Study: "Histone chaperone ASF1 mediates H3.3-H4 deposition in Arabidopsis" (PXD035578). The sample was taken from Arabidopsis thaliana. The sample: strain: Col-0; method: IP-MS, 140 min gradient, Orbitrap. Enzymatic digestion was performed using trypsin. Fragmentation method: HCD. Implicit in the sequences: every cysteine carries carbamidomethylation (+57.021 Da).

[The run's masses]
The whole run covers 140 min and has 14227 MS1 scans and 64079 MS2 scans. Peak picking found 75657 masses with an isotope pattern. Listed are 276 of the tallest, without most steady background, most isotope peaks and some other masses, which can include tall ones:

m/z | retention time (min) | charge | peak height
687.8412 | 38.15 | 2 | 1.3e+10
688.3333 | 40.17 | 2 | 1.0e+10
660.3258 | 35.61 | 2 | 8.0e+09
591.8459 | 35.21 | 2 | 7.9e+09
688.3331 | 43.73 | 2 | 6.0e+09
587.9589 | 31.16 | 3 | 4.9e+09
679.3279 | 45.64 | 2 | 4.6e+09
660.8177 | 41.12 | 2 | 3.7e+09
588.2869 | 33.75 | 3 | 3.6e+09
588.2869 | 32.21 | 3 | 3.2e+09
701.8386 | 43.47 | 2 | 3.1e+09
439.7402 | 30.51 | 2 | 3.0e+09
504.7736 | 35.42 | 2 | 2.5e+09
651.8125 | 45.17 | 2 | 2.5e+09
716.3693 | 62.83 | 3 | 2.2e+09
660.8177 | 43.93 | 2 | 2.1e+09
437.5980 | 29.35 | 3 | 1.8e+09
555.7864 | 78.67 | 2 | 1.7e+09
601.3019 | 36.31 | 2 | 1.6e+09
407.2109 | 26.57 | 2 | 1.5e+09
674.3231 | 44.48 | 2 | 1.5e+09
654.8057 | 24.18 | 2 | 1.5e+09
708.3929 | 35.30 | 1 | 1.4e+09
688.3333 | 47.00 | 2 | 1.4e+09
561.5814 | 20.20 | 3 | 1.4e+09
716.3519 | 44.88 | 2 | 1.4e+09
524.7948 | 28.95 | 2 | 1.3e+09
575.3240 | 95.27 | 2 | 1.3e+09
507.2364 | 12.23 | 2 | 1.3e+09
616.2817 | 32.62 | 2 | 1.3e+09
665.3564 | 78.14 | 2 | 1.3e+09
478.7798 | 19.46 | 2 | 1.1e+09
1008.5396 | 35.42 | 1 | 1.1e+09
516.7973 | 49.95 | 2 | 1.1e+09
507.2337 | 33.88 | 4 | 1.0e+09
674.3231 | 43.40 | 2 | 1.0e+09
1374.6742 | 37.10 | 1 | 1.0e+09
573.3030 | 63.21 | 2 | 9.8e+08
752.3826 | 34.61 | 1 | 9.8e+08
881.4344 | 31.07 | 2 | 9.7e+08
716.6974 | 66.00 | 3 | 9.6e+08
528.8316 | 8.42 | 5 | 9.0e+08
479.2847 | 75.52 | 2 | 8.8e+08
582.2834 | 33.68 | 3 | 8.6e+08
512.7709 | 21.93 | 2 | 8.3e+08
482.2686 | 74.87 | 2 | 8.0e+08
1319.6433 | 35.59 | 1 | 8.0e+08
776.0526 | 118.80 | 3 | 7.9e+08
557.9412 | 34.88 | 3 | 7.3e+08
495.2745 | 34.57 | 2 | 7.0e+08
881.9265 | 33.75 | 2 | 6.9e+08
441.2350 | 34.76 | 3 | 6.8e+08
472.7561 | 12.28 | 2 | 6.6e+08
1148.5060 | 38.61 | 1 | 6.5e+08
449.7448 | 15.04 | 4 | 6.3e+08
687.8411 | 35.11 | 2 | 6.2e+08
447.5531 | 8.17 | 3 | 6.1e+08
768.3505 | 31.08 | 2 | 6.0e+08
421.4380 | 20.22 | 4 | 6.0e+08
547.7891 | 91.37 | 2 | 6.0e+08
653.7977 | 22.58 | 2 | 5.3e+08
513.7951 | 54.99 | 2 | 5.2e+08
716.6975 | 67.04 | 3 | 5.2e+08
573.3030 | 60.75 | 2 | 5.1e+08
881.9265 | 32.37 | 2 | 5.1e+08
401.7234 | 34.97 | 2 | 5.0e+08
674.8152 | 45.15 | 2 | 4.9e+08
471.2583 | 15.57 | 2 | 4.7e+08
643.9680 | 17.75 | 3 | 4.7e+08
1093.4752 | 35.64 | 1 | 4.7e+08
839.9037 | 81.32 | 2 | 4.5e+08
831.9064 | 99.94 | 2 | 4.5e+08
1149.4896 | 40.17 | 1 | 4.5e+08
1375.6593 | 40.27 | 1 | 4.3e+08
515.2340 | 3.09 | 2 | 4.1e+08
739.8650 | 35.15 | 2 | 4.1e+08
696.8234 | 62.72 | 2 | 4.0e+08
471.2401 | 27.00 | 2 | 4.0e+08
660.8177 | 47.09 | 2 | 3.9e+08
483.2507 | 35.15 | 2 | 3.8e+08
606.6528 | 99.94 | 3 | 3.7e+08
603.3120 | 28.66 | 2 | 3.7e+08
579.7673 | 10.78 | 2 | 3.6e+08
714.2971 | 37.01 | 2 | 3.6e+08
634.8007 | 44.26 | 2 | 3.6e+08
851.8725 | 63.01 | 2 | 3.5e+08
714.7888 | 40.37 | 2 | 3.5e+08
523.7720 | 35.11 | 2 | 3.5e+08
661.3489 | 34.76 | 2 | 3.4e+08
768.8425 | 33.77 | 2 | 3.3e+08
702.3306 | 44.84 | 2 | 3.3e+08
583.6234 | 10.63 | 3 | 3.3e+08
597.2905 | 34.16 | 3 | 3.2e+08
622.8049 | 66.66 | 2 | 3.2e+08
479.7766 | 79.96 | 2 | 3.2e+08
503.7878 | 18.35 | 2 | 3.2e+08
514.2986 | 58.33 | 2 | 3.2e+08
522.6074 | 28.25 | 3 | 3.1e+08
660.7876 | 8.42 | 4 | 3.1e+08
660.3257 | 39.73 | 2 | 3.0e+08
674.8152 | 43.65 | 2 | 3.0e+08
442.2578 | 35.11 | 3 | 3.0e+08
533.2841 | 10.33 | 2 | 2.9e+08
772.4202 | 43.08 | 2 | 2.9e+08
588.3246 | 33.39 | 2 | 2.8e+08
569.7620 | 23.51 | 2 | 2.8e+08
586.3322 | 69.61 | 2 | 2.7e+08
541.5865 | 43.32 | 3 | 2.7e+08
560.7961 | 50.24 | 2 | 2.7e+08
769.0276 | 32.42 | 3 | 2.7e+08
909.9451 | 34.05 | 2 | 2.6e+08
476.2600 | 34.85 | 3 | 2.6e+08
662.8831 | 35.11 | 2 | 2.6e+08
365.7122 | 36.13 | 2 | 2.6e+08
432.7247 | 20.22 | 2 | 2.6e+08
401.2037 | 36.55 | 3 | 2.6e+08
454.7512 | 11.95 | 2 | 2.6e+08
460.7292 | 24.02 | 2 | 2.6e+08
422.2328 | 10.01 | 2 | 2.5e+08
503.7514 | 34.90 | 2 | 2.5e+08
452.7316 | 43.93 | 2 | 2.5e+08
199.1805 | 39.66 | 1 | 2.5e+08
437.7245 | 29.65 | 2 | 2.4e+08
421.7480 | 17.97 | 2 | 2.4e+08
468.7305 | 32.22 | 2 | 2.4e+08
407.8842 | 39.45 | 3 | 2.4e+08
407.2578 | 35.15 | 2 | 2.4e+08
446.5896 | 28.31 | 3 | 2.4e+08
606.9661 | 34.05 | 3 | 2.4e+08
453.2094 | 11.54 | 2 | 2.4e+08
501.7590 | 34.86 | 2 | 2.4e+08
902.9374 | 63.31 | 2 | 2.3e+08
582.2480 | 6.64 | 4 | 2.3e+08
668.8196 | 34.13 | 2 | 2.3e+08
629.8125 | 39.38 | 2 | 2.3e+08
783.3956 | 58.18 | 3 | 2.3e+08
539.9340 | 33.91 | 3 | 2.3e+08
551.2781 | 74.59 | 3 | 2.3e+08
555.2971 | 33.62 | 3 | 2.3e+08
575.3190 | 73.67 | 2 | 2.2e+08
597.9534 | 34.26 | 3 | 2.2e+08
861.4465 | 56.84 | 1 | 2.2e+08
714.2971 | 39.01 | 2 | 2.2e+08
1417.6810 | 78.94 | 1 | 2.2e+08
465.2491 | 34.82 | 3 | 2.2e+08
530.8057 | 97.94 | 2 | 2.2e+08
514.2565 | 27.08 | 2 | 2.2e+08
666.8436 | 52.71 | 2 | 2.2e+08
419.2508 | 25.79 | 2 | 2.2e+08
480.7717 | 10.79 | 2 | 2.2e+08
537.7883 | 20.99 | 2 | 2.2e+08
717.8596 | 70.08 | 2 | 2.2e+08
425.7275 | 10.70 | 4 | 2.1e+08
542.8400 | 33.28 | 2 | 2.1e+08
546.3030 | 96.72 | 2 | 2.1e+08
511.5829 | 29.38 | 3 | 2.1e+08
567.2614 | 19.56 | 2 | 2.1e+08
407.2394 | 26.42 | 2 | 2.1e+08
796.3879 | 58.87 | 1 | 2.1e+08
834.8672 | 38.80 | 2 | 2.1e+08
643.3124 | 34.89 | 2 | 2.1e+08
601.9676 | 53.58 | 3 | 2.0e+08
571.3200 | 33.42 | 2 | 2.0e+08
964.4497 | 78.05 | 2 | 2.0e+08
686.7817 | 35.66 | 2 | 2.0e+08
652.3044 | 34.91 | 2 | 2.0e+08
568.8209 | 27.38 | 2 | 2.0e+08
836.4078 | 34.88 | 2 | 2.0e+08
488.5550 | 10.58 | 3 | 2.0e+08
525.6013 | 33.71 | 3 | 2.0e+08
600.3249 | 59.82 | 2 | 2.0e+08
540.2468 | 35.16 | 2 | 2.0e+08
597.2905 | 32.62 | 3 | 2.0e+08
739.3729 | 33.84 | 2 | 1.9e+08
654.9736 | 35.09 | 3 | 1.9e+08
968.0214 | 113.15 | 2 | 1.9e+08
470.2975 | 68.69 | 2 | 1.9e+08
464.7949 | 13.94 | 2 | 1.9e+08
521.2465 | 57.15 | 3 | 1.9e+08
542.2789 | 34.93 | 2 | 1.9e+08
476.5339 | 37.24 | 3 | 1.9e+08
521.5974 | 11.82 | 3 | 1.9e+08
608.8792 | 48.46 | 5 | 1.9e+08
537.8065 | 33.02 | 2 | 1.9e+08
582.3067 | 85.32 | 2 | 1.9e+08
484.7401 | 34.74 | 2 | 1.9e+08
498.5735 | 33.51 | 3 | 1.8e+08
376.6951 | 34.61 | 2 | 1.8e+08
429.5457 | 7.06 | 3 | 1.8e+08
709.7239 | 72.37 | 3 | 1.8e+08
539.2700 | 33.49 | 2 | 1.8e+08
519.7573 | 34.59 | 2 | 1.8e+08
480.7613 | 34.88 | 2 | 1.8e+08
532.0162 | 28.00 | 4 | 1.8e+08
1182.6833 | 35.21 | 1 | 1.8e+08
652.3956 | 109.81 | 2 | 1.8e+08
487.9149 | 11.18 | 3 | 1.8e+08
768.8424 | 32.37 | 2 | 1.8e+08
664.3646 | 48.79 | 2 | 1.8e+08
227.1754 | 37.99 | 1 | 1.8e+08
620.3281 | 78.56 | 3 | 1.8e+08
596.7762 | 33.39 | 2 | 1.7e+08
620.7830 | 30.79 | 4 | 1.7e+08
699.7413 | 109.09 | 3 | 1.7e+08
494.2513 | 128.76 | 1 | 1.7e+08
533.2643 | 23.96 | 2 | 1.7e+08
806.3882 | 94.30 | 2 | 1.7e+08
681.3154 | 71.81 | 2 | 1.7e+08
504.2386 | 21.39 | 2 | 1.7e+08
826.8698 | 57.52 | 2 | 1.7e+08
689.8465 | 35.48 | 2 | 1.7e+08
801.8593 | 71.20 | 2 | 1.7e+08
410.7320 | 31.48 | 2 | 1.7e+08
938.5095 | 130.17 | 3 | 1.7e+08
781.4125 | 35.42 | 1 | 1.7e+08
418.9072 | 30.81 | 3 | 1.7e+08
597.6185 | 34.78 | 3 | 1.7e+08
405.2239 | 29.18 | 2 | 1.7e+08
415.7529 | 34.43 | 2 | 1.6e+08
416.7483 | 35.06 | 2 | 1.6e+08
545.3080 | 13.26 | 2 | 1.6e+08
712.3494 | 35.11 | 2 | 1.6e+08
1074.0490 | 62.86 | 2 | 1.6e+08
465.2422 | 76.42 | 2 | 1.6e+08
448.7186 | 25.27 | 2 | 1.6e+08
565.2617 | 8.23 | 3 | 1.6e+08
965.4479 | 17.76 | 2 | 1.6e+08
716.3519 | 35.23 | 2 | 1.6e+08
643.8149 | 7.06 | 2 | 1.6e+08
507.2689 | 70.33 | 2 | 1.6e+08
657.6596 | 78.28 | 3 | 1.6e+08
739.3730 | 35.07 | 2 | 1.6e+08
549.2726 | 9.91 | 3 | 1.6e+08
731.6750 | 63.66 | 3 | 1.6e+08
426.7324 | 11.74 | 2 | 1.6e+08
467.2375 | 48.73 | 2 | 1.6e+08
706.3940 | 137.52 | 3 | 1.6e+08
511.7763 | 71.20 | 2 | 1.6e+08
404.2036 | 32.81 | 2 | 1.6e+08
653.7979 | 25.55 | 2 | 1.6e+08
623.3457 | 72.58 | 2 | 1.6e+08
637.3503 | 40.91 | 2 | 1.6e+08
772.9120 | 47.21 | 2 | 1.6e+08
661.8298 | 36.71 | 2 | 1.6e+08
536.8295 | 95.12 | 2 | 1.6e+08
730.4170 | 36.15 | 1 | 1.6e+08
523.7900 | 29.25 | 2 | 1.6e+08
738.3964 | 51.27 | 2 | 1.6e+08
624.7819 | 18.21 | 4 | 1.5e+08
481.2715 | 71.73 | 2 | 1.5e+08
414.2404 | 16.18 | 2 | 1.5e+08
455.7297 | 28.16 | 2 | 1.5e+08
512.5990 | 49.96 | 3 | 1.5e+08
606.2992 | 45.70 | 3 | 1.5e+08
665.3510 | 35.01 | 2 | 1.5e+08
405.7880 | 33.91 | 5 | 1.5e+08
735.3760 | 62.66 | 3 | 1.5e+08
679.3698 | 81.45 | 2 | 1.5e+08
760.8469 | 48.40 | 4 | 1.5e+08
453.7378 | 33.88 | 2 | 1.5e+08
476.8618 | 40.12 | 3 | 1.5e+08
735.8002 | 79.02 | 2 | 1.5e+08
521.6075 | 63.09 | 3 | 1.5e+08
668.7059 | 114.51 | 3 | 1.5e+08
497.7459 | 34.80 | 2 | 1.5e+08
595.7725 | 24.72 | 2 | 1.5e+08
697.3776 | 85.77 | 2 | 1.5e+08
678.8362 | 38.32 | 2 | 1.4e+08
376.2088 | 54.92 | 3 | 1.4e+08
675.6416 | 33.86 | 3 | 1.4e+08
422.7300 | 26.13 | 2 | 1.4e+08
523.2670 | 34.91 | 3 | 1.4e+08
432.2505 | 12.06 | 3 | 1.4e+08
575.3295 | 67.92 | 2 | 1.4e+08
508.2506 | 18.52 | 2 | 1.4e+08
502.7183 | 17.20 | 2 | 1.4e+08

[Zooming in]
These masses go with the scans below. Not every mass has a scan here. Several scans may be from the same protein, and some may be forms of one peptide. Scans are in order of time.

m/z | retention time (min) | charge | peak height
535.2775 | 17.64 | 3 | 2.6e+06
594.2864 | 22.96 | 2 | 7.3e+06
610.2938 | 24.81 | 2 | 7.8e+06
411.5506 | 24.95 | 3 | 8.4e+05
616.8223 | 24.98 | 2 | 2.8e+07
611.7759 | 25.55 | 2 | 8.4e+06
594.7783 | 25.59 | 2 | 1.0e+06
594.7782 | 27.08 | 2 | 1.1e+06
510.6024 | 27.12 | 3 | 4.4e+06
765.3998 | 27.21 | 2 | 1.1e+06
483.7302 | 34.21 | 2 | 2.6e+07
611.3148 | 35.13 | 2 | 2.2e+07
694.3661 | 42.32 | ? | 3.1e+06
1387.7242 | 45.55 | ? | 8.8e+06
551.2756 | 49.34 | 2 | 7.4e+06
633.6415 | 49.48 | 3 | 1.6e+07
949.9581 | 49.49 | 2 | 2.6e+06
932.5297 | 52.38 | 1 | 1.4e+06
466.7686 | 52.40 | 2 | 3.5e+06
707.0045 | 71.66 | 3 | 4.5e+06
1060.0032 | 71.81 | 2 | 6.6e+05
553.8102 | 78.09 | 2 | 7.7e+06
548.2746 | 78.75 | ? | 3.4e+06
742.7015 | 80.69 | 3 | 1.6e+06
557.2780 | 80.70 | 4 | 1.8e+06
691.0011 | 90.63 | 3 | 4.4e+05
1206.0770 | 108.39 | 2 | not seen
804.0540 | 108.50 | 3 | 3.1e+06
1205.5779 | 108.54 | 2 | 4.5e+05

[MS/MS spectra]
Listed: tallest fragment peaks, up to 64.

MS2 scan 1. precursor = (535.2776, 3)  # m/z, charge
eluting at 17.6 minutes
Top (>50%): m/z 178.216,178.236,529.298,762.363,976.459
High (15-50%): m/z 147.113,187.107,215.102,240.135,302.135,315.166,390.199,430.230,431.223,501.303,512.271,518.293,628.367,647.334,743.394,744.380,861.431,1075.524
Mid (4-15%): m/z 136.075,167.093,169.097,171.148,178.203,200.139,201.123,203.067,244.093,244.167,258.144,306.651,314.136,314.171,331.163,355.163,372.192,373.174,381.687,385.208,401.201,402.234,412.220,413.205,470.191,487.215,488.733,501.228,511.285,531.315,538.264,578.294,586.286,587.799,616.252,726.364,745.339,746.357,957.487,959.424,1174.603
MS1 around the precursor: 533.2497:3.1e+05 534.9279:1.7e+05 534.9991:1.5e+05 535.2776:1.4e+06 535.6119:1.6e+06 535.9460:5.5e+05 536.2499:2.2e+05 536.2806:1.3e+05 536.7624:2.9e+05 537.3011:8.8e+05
Proposed peptide: KSDVVVDVDEKNEK
Posterior probability: 99%
Other possibilities: n/a
Protein: PWWP domain-containing protein 3 (PDP3, Q9FNE4)
Interpreted peaks: y1 at 147.113 | int. DV-CO at 187.107 | int. SD at 203.067 | int. DV at 215.102 | int. NE at 244.093 | y2-H2O at 258.144 | int. SDV at 302.135 | b3-NH3 at 314.136 | int. DVV at 314.171 | y5-H2O^2+ at 315.166 | b3 at 331.163 | y3-H2O at 372.192 | y3-NH3 at 373.174 | y6^2+ at 381.687 | y3 at 390.199 | int. SDVV at 401.201 | a4 at 402.234 | b4-H2O at 412.220 | b4-NH3 at 413.205 | b4 at 430.230 | y7^2+ at 431.223 | int. DEKN at 487.215 | y8^2+ at 488.733 | int. EKNE at 501.228 | a5 at 501.303 | b5-H2O at 511.285 | b5-NH3 at 512.271 | y4 at 518.293 | b5 at 529.298 | y9^2+ at 538.264 | y10^2+ at 587.799 | b6 at 628.367 | y5 at 647.334 | b7-NH3 at 726.364 | b7 at 743.394 | y6-NH3 at 745.339 | y6 at 762.363 | y7 at 861.431 | b9 at 957.487 | y8-NH3 at 959.424 | y8 at 976.459 | y9 at 1075.524 | y10 at 1174.603

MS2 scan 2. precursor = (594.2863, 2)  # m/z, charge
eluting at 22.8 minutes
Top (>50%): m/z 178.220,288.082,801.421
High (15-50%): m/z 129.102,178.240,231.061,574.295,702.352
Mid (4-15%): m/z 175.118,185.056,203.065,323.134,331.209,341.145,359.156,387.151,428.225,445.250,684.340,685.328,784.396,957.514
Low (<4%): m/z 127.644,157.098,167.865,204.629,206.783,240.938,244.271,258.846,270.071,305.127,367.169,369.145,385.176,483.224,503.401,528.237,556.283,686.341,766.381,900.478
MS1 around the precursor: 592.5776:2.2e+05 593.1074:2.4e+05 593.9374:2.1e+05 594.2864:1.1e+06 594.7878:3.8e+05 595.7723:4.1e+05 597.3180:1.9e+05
Proposed peptide: DDGVVQENGVR
Posterior probability: 99%
Other possibilities: n/a
Protein: PWWP domain-containing protein 3 (PDP3, Q9FNE4)
Interpreted peaks: int. GV-CO at 129.102 | int. GV at 157.098 | y1 at 175.118 | a2 at 203.065 | b2 at 231.061 | b3-H2O at 270.071 | b3 at 288.082 | y3 at 331.209 | a4 at 359.156 | b4-H2O at 369.145 | b4 at 387.151 | y4-NH3 at 428.225 | y4 at 445.250 | y5-H2O at 556.283 | y5 at 574.295 | y6-H2O at 684.340 | y6-NH3 at 685.328 | y6 at 702.352 | y7-NH3 at 784.396 | y7 at 801.421 | y9 at 957.514

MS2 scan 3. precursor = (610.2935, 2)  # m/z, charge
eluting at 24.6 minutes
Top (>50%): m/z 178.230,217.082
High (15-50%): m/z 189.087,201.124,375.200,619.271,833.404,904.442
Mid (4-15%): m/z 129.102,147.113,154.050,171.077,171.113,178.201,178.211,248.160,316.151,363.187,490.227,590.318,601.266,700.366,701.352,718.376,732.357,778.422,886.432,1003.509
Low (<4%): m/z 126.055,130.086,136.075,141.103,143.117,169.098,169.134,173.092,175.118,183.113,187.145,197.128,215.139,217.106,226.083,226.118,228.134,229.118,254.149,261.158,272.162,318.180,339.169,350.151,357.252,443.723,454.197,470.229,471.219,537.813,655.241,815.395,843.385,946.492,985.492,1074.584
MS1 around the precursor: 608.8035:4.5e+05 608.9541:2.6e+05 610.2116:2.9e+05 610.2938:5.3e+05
Proposed peptide: SEVATIEDGGNK
Posterior probability: 99%
Other possibilities: n/a
Protein: PWWP domain-containing protein 3 (PDP3, Q9FNE4)
Interpreted peaks: y1-H2O at 129.102 | y1-NH3 at 130.086 | int. VA-CO at 143.117 | y1 at 147.113 | int. VA at 171.113 | int. AT at 173.092 | int. TI-CO at 187.145 | a2 at 189.087 | int. TI-H2O at 197.128 | int. EV-CO at 201.124 | int. TI at 215.139 | b2 at 217.082 | int. EV at 229.118 | int. VAT-H2O at 254.149 | y2 at 261.158 | int. VAT at 272.162 | b3 at 316.151 | y3 at 318.180 | y4 at 375.200 | y9-H2O^2+ at 443.723 | b5-H2O at 470.229 | y5 at 490.227 | y6-H2O at 601.266 | y6 at 619.271 | y7 at 732.357 | y8-H2O at 815.395 | y8 at 833.404 | y9-H2O at 886.432 | y9 at 904.442 | y10-H2O at 985.492 | y10 at 1003.509

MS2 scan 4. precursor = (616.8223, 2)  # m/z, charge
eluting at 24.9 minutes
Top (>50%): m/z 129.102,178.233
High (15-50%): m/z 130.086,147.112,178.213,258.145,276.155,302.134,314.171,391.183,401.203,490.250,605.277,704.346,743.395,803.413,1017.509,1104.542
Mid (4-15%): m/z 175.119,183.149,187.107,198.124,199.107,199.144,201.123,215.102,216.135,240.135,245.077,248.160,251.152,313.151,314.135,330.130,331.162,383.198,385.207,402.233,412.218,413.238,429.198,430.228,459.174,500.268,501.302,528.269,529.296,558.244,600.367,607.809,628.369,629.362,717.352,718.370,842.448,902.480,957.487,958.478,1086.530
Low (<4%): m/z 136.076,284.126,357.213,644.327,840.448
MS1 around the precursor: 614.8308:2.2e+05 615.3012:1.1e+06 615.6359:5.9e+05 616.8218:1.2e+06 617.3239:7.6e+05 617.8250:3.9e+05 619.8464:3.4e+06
Relative to scan 1, this peptide measures about 371.18 Da lighter. Shared peaks include scan 1's b3, b4, b5, b6, b7, b9 and y1. Shifted by that mass: scan 1's y5 to 276.155 (y2 here), y6 to 391.183 (y3 here), y7 to 490.250 (y4 here), y8 to 605.277 (y5 here), y9 to 704.346 (y6 here).
Proposed peptide: KSDVVVDVDEK
Posterior probability: 99%
Other possibilities: n/a
Protein: PWWP domain-containing protein 3 (PDP3, Q9FNE4)
Interpreted peaks: y1-H2O at 129.102 | y1-NH3 at 130.086 | y1 at 147.112 | int. DV-CO at 187.107 | b2-H2O at 198.124 | b2-NH3 at 199.107 | int. VV at 199.144 | int. DV at 215.102 | b2 at 216.135 | int. DE at 245.077 | y2-H2O at 258.145 | y2 at 276.155 | int. SDV-H2O at 284.126 | int. SDV at 302.134 | b3-H2O at 313.151 | b3-NH3 at 314.135 | int. DVV at 314.171 | int. DVD at 330.130 | b3 at 331.162 | y3 at 391.183 | int. SDVV at 401.203 | a4 at 402.233 | b4-H2O at 412.218 | int. DVVV at 413.238 | int. VDVD at 429.198 | b4 at 430.228 | int. DVDE at 459.174 | y4 at 490.250 | a5 at 501.302 | b5 at 529.296 | a6 at 600.367 | y5 at 605.277 | b6 at 628.369 | y6 at 704.346 | b7 at 743.395 | y7 at 803.413 | y8 at 902.480 | b9 at 957.487 | y9 at 1017.509 | b10 at 1086.530 | y10 at 1104.542

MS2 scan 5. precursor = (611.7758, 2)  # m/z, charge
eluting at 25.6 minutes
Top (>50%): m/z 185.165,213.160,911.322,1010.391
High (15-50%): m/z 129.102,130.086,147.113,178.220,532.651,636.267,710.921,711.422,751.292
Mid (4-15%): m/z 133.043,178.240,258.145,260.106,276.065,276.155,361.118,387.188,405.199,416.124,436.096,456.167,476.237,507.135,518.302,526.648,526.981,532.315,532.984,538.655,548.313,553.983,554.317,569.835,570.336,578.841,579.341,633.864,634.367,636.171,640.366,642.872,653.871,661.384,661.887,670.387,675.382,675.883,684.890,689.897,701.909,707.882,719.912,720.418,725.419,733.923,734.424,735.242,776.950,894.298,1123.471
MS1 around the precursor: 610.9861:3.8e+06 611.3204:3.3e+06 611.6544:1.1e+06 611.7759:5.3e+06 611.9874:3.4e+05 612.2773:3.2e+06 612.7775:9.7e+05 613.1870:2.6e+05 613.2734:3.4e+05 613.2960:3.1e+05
Proposed peptide: VLVCDCAEEK
Posterior probability: 99%
Other possibilities: n/a
Protein: PWWP domain-containing protein 3 (PDP3, Q9FNE4)
Interpreted peaks: y1-H2O at 129.102 | y1-NH3 at 130.086 | immonium C(cam) at 133.043 | y1 at 147.113 | a2 at 185.165 | b2 at 213.160 | y2-H2O at 258.145 | int. VC at 260.106 | int. CD at 276.065 | y2 at 276.155 | int. CAE at 361.118 | y3-H2O at 387.188 | y3 at 405.199 | int. CDC at 436.096 | y7^2+ at 456.167 | y4 at 476.237 | int. CDCA at 507.135 | y5 at 636.267 | y6 at 751.292 | y7-NH3 at 894.298 | y7 at 911.322 | y8 at 1010.391 | y9 at 1123.471

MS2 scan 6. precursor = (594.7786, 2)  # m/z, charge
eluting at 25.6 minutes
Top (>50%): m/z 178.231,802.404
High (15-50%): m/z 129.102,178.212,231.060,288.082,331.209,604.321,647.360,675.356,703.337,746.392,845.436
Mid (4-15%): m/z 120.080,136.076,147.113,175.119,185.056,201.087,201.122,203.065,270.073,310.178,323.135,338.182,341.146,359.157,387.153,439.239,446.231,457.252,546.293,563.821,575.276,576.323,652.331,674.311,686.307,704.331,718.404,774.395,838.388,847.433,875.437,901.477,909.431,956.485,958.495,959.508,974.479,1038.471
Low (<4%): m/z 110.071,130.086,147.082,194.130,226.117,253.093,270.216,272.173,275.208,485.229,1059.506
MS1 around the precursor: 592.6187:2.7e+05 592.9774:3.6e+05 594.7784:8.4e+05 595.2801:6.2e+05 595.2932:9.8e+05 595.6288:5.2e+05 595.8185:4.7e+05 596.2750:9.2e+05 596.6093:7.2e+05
Relative to scan 2, the neutral mass is about 0.98 Da heavier. The peaks in common include scan 2's b2, b3, b4, y1 and y3. Moved by the same mass: that scan's y4 to 446.231, y5 to 575.276, y6 to 703.337, y7 to 802.404, y9 to 958.495.
Proposed peptide: DDGVVQEN(deam)GVR
Posterior probability: 99%
Other possibilities: n/a
Protein: PWWP domain-containing protein 3 (PDP3, Q9FNE4)
Interpreted peaks: y1 at 175.119 | a2 at 203.065 | b2 at 231.060 | b3-H2O at 270.073 | b3 at 288.082 | y3 at 331.209 | a4 at 359.157 | b4 at 387.153 | y4 at 446.231 | y5 at 575.276 | y6-NH3 at 686.307 | y6 at 703.337 | y7 at 802.404 | y8 at 901.477 | y9 at 958.495

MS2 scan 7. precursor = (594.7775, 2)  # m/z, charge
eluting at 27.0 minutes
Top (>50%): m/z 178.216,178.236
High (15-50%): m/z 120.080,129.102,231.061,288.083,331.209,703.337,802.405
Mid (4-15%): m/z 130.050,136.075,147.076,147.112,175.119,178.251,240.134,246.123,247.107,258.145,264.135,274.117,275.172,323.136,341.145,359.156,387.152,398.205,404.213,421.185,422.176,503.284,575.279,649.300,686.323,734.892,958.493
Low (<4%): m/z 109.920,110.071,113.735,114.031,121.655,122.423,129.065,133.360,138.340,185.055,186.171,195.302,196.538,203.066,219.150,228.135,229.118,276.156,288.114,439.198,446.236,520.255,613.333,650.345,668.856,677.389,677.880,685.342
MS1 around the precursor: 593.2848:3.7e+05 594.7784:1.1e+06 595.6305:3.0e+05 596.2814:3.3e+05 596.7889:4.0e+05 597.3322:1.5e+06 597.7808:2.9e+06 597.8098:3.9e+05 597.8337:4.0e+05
Same precursor as scan 6. The peaks in common include scan 6's b4, y1, y3, y4, y5, y6, y7 and y9.
Proposed peptide: DDGVVQEN(deam)GVR
Posterior probability: 98%
Other possibilities: n/a
Protein: PWWP domain-containing protein 3 (PDP3, Q9FNE4)
Interpreted peaks: y1 at 175.119 | a2 at 203.066 | b2 at 231.061 | b3 at 288.083 | y3 at 331.209 | a4 at 359.156 | b4 at 387.152 | y4 at 446.236 | y5 at 575.279 | y6 at 703.337 | y7 at 802.405 | y9 at 958.493

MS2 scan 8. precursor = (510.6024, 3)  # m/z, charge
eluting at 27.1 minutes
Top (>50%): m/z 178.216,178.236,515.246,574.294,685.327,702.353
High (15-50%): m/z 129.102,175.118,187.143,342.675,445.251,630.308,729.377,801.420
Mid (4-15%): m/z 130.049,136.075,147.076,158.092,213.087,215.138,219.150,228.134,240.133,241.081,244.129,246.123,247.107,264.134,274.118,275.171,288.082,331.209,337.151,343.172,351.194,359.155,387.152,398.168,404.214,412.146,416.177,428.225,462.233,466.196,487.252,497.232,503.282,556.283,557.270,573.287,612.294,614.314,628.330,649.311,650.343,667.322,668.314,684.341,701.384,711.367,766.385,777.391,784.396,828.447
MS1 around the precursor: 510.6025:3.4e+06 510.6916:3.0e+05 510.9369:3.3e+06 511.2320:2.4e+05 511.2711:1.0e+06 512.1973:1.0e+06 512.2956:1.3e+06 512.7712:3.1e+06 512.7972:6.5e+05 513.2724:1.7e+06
Relative to scan 2, the neutral mass is about 342.23 Da heavier. Shared peaks include that scan's y1, y3, y4, y5, y6 and y7. Moved by the same mass: that scan's b2 to 573.287 (b5 here), b3 to 630.308 (b6 here), b4 to 729.377 (b7 here).
Proposed peptide: TLKDDGVVQENGVR
Posterior probability: 99%
Other possibilities: n/a
Protein: PWWP domain-containing protein 3 (PDP3, Q9FNE4)
Interpreted peaks: y1-NH3 at 158.092 | y1 at 175.118 | a2 at 187.143 | b2 at 215.138 | int. VQ at 228.134 | int. KD at 244.129 | int. DDG at 288.082 | y3 at 331.209 | y6-H2O^2+ at 342.675 | int. KDD at 359.155 | int. DDGV at 387.152 | int. KDDG at 416.177 | y4-NH3 at 428.225 | y4 at 445.251 | y5-H2O at 556.283 | y5-NH3 at 557.270 | b5 at 573.287 | y5 at 574.294 | b6-H2O at 612.294 | b6 at 630.308 | y6-H2O at 684.341 | y6-NH3 at 685.327 | a7 at 701.384 | y6 at 702.353 | b7-H2O at 711.367 | b7 at 729.377 | y7-NH3 at 784.396 | y7 at 801.420 | b8 at 828.447

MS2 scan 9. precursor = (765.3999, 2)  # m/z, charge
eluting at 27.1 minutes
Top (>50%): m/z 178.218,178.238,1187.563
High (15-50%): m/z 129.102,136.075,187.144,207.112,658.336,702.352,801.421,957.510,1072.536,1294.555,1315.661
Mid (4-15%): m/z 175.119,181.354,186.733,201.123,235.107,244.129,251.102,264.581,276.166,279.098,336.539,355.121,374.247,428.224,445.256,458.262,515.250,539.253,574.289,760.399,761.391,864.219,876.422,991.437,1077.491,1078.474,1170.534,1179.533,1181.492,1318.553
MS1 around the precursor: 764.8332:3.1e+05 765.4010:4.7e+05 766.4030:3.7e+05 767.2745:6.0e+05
Same neutral mass as scan 8, in a different charge state and at about the same time. Recurring here: scan 8's y1, y4, y5, y6 and y7.
Proposed peptide: TLKDDGVVQENGVR
Posterior probability: 99%
Other possibilities: n/a
Protein: PWWP domain-containing protein 3 (PDP3, Q9FNE4)
Interpreted peaks: y1 at 175.119 | a2 at 187.144 | int. KD at 244.129 | y4-NH3 at 428.224 | y4 at 445.256 | b4 at 458.262 | y5 at 574.289 | y12^2+ at 658.336 | y6 at 702.352 | y7 at 801.421 | y9 at 957.510 | y10 at 1072.536 | y11-NH3 at 1170.534 | y11 at 1187.563 | y12 at 1315.661

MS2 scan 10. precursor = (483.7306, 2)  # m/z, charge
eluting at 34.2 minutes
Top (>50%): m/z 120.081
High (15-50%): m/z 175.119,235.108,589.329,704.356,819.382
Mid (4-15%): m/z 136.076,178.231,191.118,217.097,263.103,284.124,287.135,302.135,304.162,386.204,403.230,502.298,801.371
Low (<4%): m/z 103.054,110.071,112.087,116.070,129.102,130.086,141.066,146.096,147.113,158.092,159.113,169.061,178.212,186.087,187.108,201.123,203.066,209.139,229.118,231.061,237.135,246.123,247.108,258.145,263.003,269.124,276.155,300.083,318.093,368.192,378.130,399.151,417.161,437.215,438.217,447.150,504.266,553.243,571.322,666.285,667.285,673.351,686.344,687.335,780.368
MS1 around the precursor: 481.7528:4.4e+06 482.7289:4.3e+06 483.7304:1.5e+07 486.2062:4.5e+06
Proposed peptide: FDDSVVER
Posterior probability: 99%
Other possibilities: n/a
Protein: PWWP domain-containing protein 3 (PDP3, Q9FNE4)
Interpreted peaks: immonium R-NH3 at 112.087 | immonium F at 120.081 | y1-NH3 at 158.092 | int. SV-CO at 159.113 | y1 at 175.119 | int. SV at 187.108 | int. VE-CO at 201.123 | int. DS at 203.066 | int. VE at 229.118 | int. DD at 231.061 | a2 at 235.108 | b2 at 263.103 | int. DSV-H2O at 284.124 | y2-NH3 at 287.135 | int. DDS-H2O at 300.083 | int. DSV at 302.135 | y2 at 304.162 | int. DDS at 318.093 | b3 at 378.130 | y3-NH3 at 386.204 | y3 at 403.230 | int. DDSV at 417.161 | b4-H2O at 447.150 | y4 at 502.298 | y5-H2O at 571.322 | y5 at 589.329 | y6-H2O at 686.344 | y6-NH3 at 687.335 | y6 at 704.356 | y7-H2O at 801.371 | y7 at 819.382

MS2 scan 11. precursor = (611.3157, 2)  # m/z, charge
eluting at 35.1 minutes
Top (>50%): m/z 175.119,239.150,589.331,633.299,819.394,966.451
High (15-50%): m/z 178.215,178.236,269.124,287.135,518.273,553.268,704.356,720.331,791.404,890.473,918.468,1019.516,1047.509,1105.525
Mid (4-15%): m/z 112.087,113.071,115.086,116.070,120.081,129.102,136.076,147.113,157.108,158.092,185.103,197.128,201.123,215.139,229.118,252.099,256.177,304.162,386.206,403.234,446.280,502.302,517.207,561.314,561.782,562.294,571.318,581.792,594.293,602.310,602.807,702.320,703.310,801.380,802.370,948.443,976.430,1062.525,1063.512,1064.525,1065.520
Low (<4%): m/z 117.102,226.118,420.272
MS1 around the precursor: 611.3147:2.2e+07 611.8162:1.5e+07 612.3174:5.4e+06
Compared with scan 10, this peptide measures about 255.17 Da heavier. The peaks in common include scan 10's y1, y2, y3, y4, y5 and y6. Shifted by that mass: that scan's b2 to 518.273 (b4 here), b3 to 633.299 (b5 here).
Proposed peptide: VRFDDSVVER
Posterior probability: 99%
Other possibilities: n/a
Protein: PWWP domain-containing protein 3 (PDP3, Q9FNE4)
Interpreted peaks: immonium R-NH3 at 112.087 | immonium F at 120.081 | y1-H2O at 157.108 | y1-NH3 at 158.092 | y1 at 175.119 | int. VE-CO at 201.123 | int. VE at 229.118 | b2-NH3 at 239.150 | b2 at 256.177 | y2-NH3 at 287.135 | y2 at 304.162 | y3-NH3 at 386.206 | y3 at 403.234 | y4 at 502.302 | b4 at 518.273 | y9-NH3^2+ at 553.268 | y9^2+ at 561.782 | y5-H2O at 571.318 | y5 at 589.331 | prec-H2O^2+ at 602.310 | prec-NH3^2+ at 602.807 | b5 at 633.299 | b6-H2O at 702.320 | b6-NH3 at 703.310 | y6 at 704.356 | b6 at 720.331 | a7 at 791.404 | b7-H2O at 801.380 | b7-NH3 at 802.370 | b7 at 819.394 | a8 at 890.473 | b8 at 918.468 | y8-H2O at 948.443 | y8 at 966.451 | a9 at 1019.516 | b9 at 1047.509 | y9-NH3 at 1105.525

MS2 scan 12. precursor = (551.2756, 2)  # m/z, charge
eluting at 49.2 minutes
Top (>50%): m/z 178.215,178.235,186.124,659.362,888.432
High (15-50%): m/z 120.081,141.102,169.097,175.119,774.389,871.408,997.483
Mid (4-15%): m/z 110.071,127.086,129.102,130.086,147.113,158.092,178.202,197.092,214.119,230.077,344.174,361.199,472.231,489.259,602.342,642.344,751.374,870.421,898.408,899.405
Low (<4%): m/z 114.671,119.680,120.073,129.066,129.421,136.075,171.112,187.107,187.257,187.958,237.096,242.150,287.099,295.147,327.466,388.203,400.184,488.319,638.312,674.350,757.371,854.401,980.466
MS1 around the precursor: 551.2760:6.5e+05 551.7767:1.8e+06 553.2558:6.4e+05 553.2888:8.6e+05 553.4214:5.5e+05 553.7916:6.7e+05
Proposed peptide: NVNDGLQWR
Posterior probability: 99%
Other possibilities: n/a
Protein: PWWP domain-containing protein 3 (PDP3, Q9FNE4)
Interpreted peaks: y1-NH3 at 158.092 | int. GL at 171.112 | y1 at 175.119 | a2 at 186.124 | b2-NH3 at 197.092 | b2 at 214.119 | int. ND at 230.077 | int. LQ at 242.150 | int. NDG at 287.099 | y2-NH3 at 344.174 | y2 at 361.199 | int. NDGL at 400.184 | y3-NH3 at 472.231 | y3 at 489.259 | y4 at 602.342 | y5 at 659.362 | y6 at 774.389 | y7-H2O at 870.421 | y7-NH3 at 871.408 | y7 at 888.432

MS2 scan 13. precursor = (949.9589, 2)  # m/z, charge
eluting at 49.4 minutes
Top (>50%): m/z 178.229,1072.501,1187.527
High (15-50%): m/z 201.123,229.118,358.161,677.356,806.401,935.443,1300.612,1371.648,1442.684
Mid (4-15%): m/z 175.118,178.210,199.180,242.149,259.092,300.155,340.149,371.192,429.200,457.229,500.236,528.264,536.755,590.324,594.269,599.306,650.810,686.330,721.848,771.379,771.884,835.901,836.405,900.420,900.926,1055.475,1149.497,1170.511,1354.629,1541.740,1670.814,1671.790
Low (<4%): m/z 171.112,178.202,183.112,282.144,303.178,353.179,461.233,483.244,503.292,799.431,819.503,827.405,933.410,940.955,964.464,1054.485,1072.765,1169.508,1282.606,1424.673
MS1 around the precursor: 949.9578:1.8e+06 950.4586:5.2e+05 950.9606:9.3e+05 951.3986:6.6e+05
Proposed peptide: VEEVAALDHEESSSLQR
Posterior probability: 99%
Other possibilities: n/a
Protein: PWWP domain-containing protein 3 (PDP3, Q9FNE4)
Interpreted peaks: int. VA at 171.112 | y1 at 175.118 | a2 at 201.123 | b2 at 229.118 | int. LQ at 242.149 | int. EE at 259.092 | int. EVA-H2O at 282.144 | int. EVA at 300.155 | y2 at 303.178 | b3-H2O at 340.149 | b3 at 358.161 | int. EVAA at 371.192 | int. EEVA at 429.200 | b4 at 457.229 | y4 at 503.292 | b5 at 528.264 | y9^2+ at 536.755 | y5 at 590.324 | y10^2+ at 594.269 | b6 at 599.306 | y11^2+ at 650.810 | y6 at 677.356 | y12^2+ at 686.330 | y13^2+ at 721.848 | y14^2+ at 771.379 | y14^2+ 13C at 771.884 | y7 at 806.401 | b8 at 827.405 | y15^2+ at 835.901 | y15^2+ 13C at 836.405 | y16^2+ at 900.420 | y16^2+ 13C at 900.926 | y8 at 935.443 | prec-H2O^2+ at 940.955 | b9 at 964.464 | y9-H2O at 1054.485 | y9-NH3 at 1055.475 | y9 at 1072.501 | y10-H2O at 1169.508 | y10-NH3 at 1170.511 | y10 at 1187.527 | y11-H2O at 1282.606 | y11 at 1300.612 | y12-NH3 at 1354.629 | y12 at 1371.648 | y13-H2O at 1424.673 | y13 at 1442.684 | y14 at 1541.740 | y15 at 1670.814

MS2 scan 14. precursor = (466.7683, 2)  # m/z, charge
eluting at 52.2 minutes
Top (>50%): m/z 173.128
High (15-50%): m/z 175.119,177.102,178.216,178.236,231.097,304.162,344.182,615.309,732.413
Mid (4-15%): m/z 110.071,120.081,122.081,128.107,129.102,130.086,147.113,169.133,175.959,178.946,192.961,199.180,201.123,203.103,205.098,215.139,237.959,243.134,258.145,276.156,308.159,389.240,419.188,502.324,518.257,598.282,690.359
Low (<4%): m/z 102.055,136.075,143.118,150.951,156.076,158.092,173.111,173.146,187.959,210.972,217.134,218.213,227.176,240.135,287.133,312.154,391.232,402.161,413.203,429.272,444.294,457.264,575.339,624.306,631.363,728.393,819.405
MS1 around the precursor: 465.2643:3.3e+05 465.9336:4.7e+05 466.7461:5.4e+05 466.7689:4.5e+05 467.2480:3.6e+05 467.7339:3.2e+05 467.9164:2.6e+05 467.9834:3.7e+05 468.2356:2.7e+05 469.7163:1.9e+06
Proposed peptide: SITEIIEK
Posterior probability: 99%
Other possibilities: n/a
Protein: PWWP domain-containing protein 3 (PDP3, Q9FNE4)
Interpreted peaks: immonium E at 102.055 | y1-H2O at 129.102 | y1-NH3 at 130.086 | y1 at 147.113 | a2 at 173.128 | b2 at 201.123 | y2-H2O at 258.145 | y2 at 276.156 | int. ITE at 344.182 | y3 at 389.240 | b4-H2O at 413.203 | int. ITEI at 457.264 | y4 at 502.324 | y5 at 631.363 | y6 at 732.413

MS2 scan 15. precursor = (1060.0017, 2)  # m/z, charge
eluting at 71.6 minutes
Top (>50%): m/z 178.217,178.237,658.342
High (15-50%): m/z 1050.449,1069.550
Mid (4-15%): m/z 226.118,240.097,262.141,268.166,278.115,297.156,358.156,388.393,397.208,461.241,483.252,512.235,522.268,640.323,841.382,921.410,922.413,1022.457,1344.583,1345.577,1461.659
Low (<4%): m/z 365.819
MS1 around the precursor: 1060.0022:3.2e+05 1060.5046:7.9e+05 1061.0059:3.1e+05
Proposed peptide: GYGLTEYHEPQSVPGLEDK
Posterior probability: 90%
Other possibilities: n/a
Protein: PWWP domain-containing protein 3 (PDP3, Q9FNE4)
Interpreted peaks: y2 at 262.141 | int. PGL at 268.166 | b3 at 278.115 | int. PGLE at 397.208 | int. PGLED at 512.235 | y6-H2O at 640.323 | y6 at 658.342 | b8 at 921.410 | a9 at 1022.457 | b9 at 1050.449 | y10 at 1069.550 | b12-H2O at 1344.583 | b12-NH3 at 1345.577 | b13 at 1461.659

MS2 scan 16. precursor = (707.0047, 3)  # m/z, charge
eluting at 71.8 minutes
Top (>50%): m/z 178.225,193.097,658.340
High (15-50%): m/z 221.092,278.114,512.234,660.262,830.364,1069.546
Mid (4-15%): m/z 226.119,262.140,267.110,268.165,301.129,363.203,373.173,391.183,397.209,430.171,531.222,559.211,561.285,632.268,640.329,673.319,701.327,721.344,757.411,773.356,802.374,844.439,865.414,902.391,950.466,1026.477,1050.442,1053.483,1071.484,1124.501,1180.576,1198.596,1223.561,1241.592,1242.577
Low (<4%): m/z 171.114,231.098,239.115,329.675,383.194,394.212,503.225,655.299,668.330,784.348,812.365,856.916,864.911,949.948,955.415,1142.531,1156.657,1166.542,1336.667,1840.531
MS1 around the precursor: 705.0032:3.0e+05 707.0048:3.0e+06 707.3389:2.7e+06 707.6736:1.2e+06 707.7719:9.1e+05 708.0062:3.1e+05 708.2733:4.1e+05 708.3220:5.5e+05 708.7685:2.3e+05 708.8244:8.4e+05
Same neutral mass as scan 15, in a different charge state and at about the same time. Recurring here: scan 15's b3, b9, y2, y6 and y10.
Proposed peptide: GYGLTEYHEPQSVPGLEDK
Posterior probability: 99%
Other possibilities: n/a
Protein: PWWP domain-containing protein 3 (PDP3, Q9FNE4)
Interpreted peaks: int. GL at 171.114 | a2 at 193.097 | b2 at 221.092 | int. PQ at 226.119 | int. TE at 231.098 | int. HE-CO at 239.115 | y2 at 262.140 | int. HE at 267.110 | int. PGL at 268.165 | b3 at 278.114 | int. YH at 301.129 | y6^2+ at 329.675 | y3-H2O at 373.173 | y3 at 391.183 | int. PGLE at 397.209 | int. EYH at 430.171 | int. PGLED at 512.234 | int. TEYH at 531.222 | int. EYHE at 559.211 | y5 at 561.285 | y6-H2O at 640.329 | y6 at 658.340 | y12^2+ at 668.330 | prec-NH3^3+ at 701.327 | y7 at 757.411 | b7 at 784.348 | y8 at 844.439 | b16^2+ at 864.911 | b16^2+ 13C at 865.414 | y17^2+ at 949.948 | b9 at 1050.442 | y10 at 1069.546 | y11-H2O at 1180.576 | y11 at 1198.596

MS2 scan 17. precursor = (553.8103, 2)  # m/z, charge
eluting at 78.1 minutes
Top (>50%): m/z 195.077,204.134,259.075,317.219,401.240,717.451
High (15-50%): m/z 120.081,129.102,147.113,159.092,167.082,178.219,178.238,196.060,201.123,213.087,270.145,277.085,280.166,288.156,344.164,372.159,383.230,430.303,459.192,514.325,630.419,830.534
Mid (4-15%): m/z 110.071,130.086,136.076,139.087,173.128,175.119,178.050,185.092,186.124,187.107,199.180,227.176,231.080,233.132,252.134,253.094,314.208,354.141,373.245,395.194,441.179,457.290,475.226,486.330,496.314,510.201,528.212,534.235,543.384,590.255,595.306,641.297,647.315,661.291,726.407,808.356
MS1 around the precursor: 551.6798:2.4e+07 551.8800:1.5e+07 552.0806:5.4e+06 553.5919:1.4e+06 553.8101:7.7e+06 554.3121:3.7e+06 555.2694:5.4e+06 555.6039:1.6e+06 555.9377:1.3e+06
Proposed peptide: EM(ox)ISSLLIGK
Posterior probability: 99%
Other possibilities: n/a
Protein: PWWP domain-containing protein 3 (PDP3, Q9FNE4)
Interpreted peaks: y1-H2O at 129.102 | y1-NH3 at 130.086 | y1 at 147.113 | y2-H2O at 186.124 | y2-NH3 at 187.107 | y2 at 204.134 | b2-CH4SO at 213.087 | b2-H2O at 259.075 | int. ISS-H2O at 270.145 | b2 at 277.085 | int. ISS at 288.156 | int. SLL at 314.208 | y3 at 317.219 | b3-H2O at 372.159 | int. ISSL at 401.240 | y4 at 430.303 | b4-H2O at 459.192 | y5 at 543.384 | y6 at 630.419 | y7 at 717.451 | b7-CH4SO at 726.407 | y8 at 830.534
Probable second peptide in the scan: DHTPTLWFADNGER [z=3] - y1 at 175.119 | b2 at 253.094 | b3 at 354.141 | y4 at 475.226 | y5 at 590.255 | y6 at 661.291 | y7 at 808.356

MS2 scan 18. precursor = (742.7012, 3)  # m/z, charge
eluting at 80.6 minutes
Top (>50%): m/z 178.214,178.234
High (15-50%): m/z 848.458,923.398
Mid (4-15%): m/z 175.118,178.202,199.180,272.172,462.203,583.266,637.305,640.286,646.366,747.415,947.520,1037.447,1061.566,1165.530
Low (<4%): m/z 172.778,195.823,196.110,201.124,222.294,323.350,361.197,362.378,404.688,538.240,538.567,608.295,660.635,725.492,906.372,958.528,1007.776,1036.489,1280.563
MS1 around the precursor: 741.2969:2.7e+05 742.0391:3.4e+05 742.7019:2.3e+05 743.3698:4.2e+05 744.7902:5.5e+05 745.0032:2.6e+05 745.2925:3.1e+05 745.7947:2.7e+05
Proposed peptide: RHDEVNGDLENVTTTALWR
Posterior probability: 99%
Other possibilities: n/a
Protein: PWWP domain-containing protein 3 (PDP3, Q9FNE4)
Interpreted peaks: y1 at 175.118 | y2 at 361.197 | b7^2+ at 404.688 | b8^2+ at 462.203 | b4 at 538.240 | b10^2+ at 583.266 | b5 at 637.305 | b11^2+ at 640.286 | y5 at 646.366 | y6 at 747.415 | y7 at 848.458 | b8-NH3 at 906.372 | b8 at 923.398 | y8 at 947.520 | b9 at 1036.489 | y9 at 1061.566 | b10 at 1165.530

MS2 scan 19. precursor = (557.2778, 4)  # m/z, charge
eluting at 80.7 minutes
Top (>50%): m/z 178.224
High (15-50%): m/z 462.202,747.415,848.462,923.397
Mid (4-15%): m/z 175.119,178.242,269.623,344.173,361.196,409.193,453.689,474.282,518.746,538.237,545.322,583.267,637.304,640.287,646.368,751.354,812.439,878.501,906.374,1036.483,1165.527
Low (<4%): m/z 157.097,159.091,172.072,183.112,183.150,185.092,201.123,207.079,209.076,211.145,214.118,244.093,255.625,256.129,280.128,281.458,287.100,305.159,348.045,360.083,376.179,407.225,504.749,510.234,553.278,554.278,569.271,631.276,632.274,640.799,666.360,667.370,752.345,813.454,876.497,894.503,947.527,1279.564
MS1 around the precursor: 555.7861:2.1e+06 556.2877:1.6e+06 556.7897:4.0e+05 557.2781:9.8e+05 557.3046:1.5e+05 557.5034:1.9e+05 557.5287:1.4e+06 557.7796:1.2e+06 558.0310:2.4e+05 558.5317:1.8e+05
The same neutral mass as scan 18, in a different charge state and at about the same time. Shared peaks include that scan's b10^2+, b11^2+, y1, y2, y5, y6, y7 and y8.
Proposed peptide: RHDEVNGDLENVTTTALWR
Posterior probability: 99%
Other possibilities: n/a
Protein: PWWP domain-containing protein 3 (PDP3, Q9FNE4)
Interpreted peaks: immonium W at 159.091 | int. NG at 172.072 | y1 at 175.119 | int. VT-H2O at 183.112 | int. VT at 201.123 | int. VN at 214.118 | int. EN at 244.093 | b4^2+ at 269.623 | int. NGD at 287.100 | y2-NH3 at 344.173 | y2 at 361.196 | b6^2+ at 376.179 | b3 at 409.193 | b8-NH3^2+ at 453.689 | b8^2+ at 462.202 | y3 at 474.282 | b9-NH3^2+ at 510.234 | b9^2+ at 518.746 | b4 at 538.237 | y4 at 545.322 | b10^2+ at 583.267 | b11-H2O^2+ at 631.276 | b5 at 637.304 | b11^2+ at 640.287 | y5 at 646.368 | y6 at 747.415 | b6 at 751.354 | y7 at 848.462 | b8-NH3 at 906.374 | b8 at 923.397 | y8 at 947.527 | b9 at 1036.483 | b10 at 1165.527 | b11 at 1279.564

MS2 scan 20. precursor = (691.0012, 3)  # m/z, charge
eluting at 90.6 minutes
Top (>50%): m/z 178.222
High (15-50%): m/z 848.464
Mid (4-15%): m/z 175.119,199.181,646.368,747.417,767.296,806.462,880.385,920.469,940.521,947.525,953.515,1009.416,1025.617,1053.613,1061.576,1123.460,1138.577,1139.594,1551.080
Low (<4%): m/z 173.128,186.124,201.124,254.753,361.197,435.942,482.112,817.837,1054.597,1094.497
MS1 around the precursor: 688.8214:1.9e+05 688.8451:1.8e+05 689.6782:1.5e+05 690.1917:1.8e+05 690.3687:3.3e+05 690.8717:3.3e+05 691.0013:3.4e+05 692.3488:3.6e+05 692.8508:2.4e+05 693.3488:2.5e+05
Proposed peptide: HDEVNGDLENVTTTALWR isolated at M+1
Posterior probability: 99%
Other possibilities: n/a
Protein: PWWP domain-containing protein 3 (PDP3, Q9FNE4)
Interpreted peaks: y1 at 175.119 | y2 at 361.197 | y5 at 646.368 | y6 at 747.417 | b7 at 767.296 | y7 at 848.464 | b8 at 880.385 | y8 at 947.525 | b9 at 1009.416 | y9 at 1061.576 | b10 at 1123.460

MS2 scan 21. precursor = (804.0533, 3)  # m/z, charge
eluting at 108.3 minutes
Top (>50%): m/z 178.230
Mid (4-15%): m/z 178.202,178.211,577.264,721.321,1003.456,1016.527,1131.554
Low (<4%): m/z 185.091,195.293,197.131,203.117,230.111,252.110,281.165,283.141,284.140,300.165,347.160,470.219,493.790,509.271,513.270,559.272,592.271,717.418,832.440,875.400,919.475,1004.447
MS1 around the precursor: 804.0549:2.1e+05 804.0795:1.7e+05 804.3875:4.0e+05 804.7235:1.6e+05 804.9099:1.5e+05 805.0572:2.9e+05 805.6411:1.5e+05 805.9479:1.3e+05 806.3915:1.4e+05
Proposed peptide: NHPWWPGQIYDPSDASDLALK
Posterior probability: 90%
Other possibilities: n/a
Protein: PWWP domain-containing protein 3 (PDP3, Q9FNE4)
Interpreted peaks: b2 at 252.110 | int. PGQ at 283.141 | int. PWW at 470.219 | y7 at 717.418 | b5 at 721.321 | y8 at 832.440 | b7 at 875.400 | y9 at 919.475 | b8 at 1003.456 | y10 at 1016.527 | y11 at 1131.554

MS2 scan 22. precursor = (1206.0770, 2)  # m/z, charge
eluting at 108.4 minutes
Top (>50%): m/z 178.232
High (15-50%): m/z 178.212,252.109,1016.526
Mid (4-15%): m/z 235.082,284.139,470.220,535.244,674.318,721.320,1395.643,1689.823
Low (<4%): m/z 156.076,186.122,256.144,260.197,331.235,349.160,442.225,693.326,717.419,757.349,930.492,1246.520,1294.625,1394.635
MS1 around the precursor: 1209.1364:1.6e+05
Proposed peptide: NHPWWPGQIYDPSDASDLALK isolated at M+1
Posterior probability: 90%
Other possibilities: n/a
Protein: PWWP domain-containing protein 3 (PDP3, Q9FNE4)
Interpreted peaks: b2-NH3 at 235.082 | b2 at 252.109 | y2 at 260.197 | y3 at 331.235 | b3 at 349.160 | int. PWW at 470.220 | b4 at 535.244 | int. PGQIYD at 674.318 | a5 at 693.326 | y7 at 717.419 | b5 at 721.320 | y10 at 1016.526 | y12 at 1294.625 | b11 at 1394.635 | b11 13C at 1395.643 | y16 at 1689.823

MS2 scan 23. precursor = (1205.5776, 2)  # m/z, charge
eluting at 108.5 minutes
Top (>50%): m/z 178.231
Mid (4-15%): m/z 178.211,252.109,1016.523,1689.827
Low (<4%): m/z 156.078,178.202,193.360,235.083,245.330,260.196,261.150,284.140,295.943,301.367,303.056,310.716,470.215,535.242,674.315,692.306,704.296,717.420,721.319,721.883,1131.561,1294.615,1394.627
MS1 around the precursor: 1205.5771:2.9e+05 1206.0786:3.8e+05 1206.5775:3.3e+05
The same neutral mass as scan 21, in a different charge state and at about the same time. Shared peaks include that scan's b2, b5, y7, y10 and y11.
Proposed peptide: NHPWWPGQIYDPSDASDLALK
Posterior probability: 90%
Other possibilities: n/a
Protein: PWWP domain-containing protein 3 (PDP3, Q9FNE4)
Interpreted peaks: b2-NH3 at 235.083 | b2 at 252.109 | y2 at 260.196 | int. PWW at 470.215 | b4 at 535.242 | int. PGQIYD at 674.315 | b5-NH3 at 704.296 | y7 at 717.420 | b5 at 721.319 | y10 at 1016.523 | y11 at 1131.561 | y12 at 1294.615 | b11 at 1394.627 | y16 at 1689.827

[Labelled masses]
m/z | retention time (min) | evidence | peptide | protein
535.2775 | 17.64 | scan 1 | KSDVVVDVDEKNEK | PDP3
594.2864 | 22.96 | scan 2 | DDGVVQENGVR | PDP3
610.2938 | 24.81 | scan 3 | SEVATIEDGGNK | PDP3
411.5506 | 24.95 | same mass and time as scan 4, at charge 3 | KSDVVVDVDEK | PDP3
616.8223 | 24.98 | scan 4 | KSDVVVDVDEK | PDP3
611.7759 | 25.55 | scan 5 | VLVCDCAEEK | PDP3
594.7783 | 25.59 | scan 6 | DDGVVQEN(deam)GVR | PDP3
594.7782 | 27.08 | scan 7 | DDGVVQEN(deam)GVR | PDP3
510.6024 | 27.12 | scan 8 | TLKDDGVVQENGVR | PDP3
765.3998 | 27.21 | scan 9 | TLKDDGVVQENGVR | PDP3
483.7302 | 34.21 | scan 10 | FDDSVVER | PDP3
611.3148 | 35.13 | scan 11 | VRFDDSVVER | PDP3
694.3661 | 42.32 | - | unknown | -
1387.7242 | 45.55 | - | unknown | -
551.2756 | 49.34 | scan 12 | NVNDGLQWR | PDP3
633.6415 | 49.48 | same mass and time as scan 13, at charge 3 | VEEVAALDHEESSSLQR | PDP3
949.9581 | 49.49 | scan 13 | VEEVAALDHEESSSLQR | PDP3
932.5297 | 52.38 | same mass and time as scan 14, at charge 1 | SITEIIEK | PDP3
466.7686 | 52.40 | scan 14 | SITEIIEK | PDP3
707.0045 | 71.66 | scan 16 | GYGLTEYHEPQSVPGLEDK | PDP3
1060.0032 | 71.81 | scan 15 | GYGLTEYHEPQSVPGLEDK | PDP3
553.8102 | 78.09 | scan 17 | EM(ox)ISSLLIGK | PDP3
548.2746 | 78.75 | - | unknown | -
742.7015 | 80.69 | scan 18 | RHDEVNGDLENVTTTALWR | PDP3
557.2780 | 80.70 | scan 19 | RHDEVNGDLENVTTTALWR | PDP3
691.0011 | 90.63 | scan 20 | HDEVNGDLENVTTTALWR isolated at M+1 | PDP3
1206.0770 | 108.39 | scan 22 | NHPWWPGQIYDPSDASDLALK isolated at M+1 | PDP3
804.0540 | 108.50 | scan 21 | NHPWWPGQIYDPSDASDLALK | PDP3
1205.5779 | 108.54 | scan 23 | NHPWWPGQIYDPSDASDLALK | PDP3

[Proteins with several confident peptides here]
- Scans 1, 2, 3, 4, 5, 6, 7, 8, 9, 10, 11, 12, 13, 14, 15, 16, 17, 18, 19, 20, 21, 22 and 23: 16 peptides of PWWP domain-containing protein 3 (PDP3, Q9FNE4). These scans cover residues 28-41, 49-62, 137-157, 219-228, 254-263, 302-320, 332-340, 346-362, 383-390, 420-438, 442-453 and 510-519 of its 1008 residues.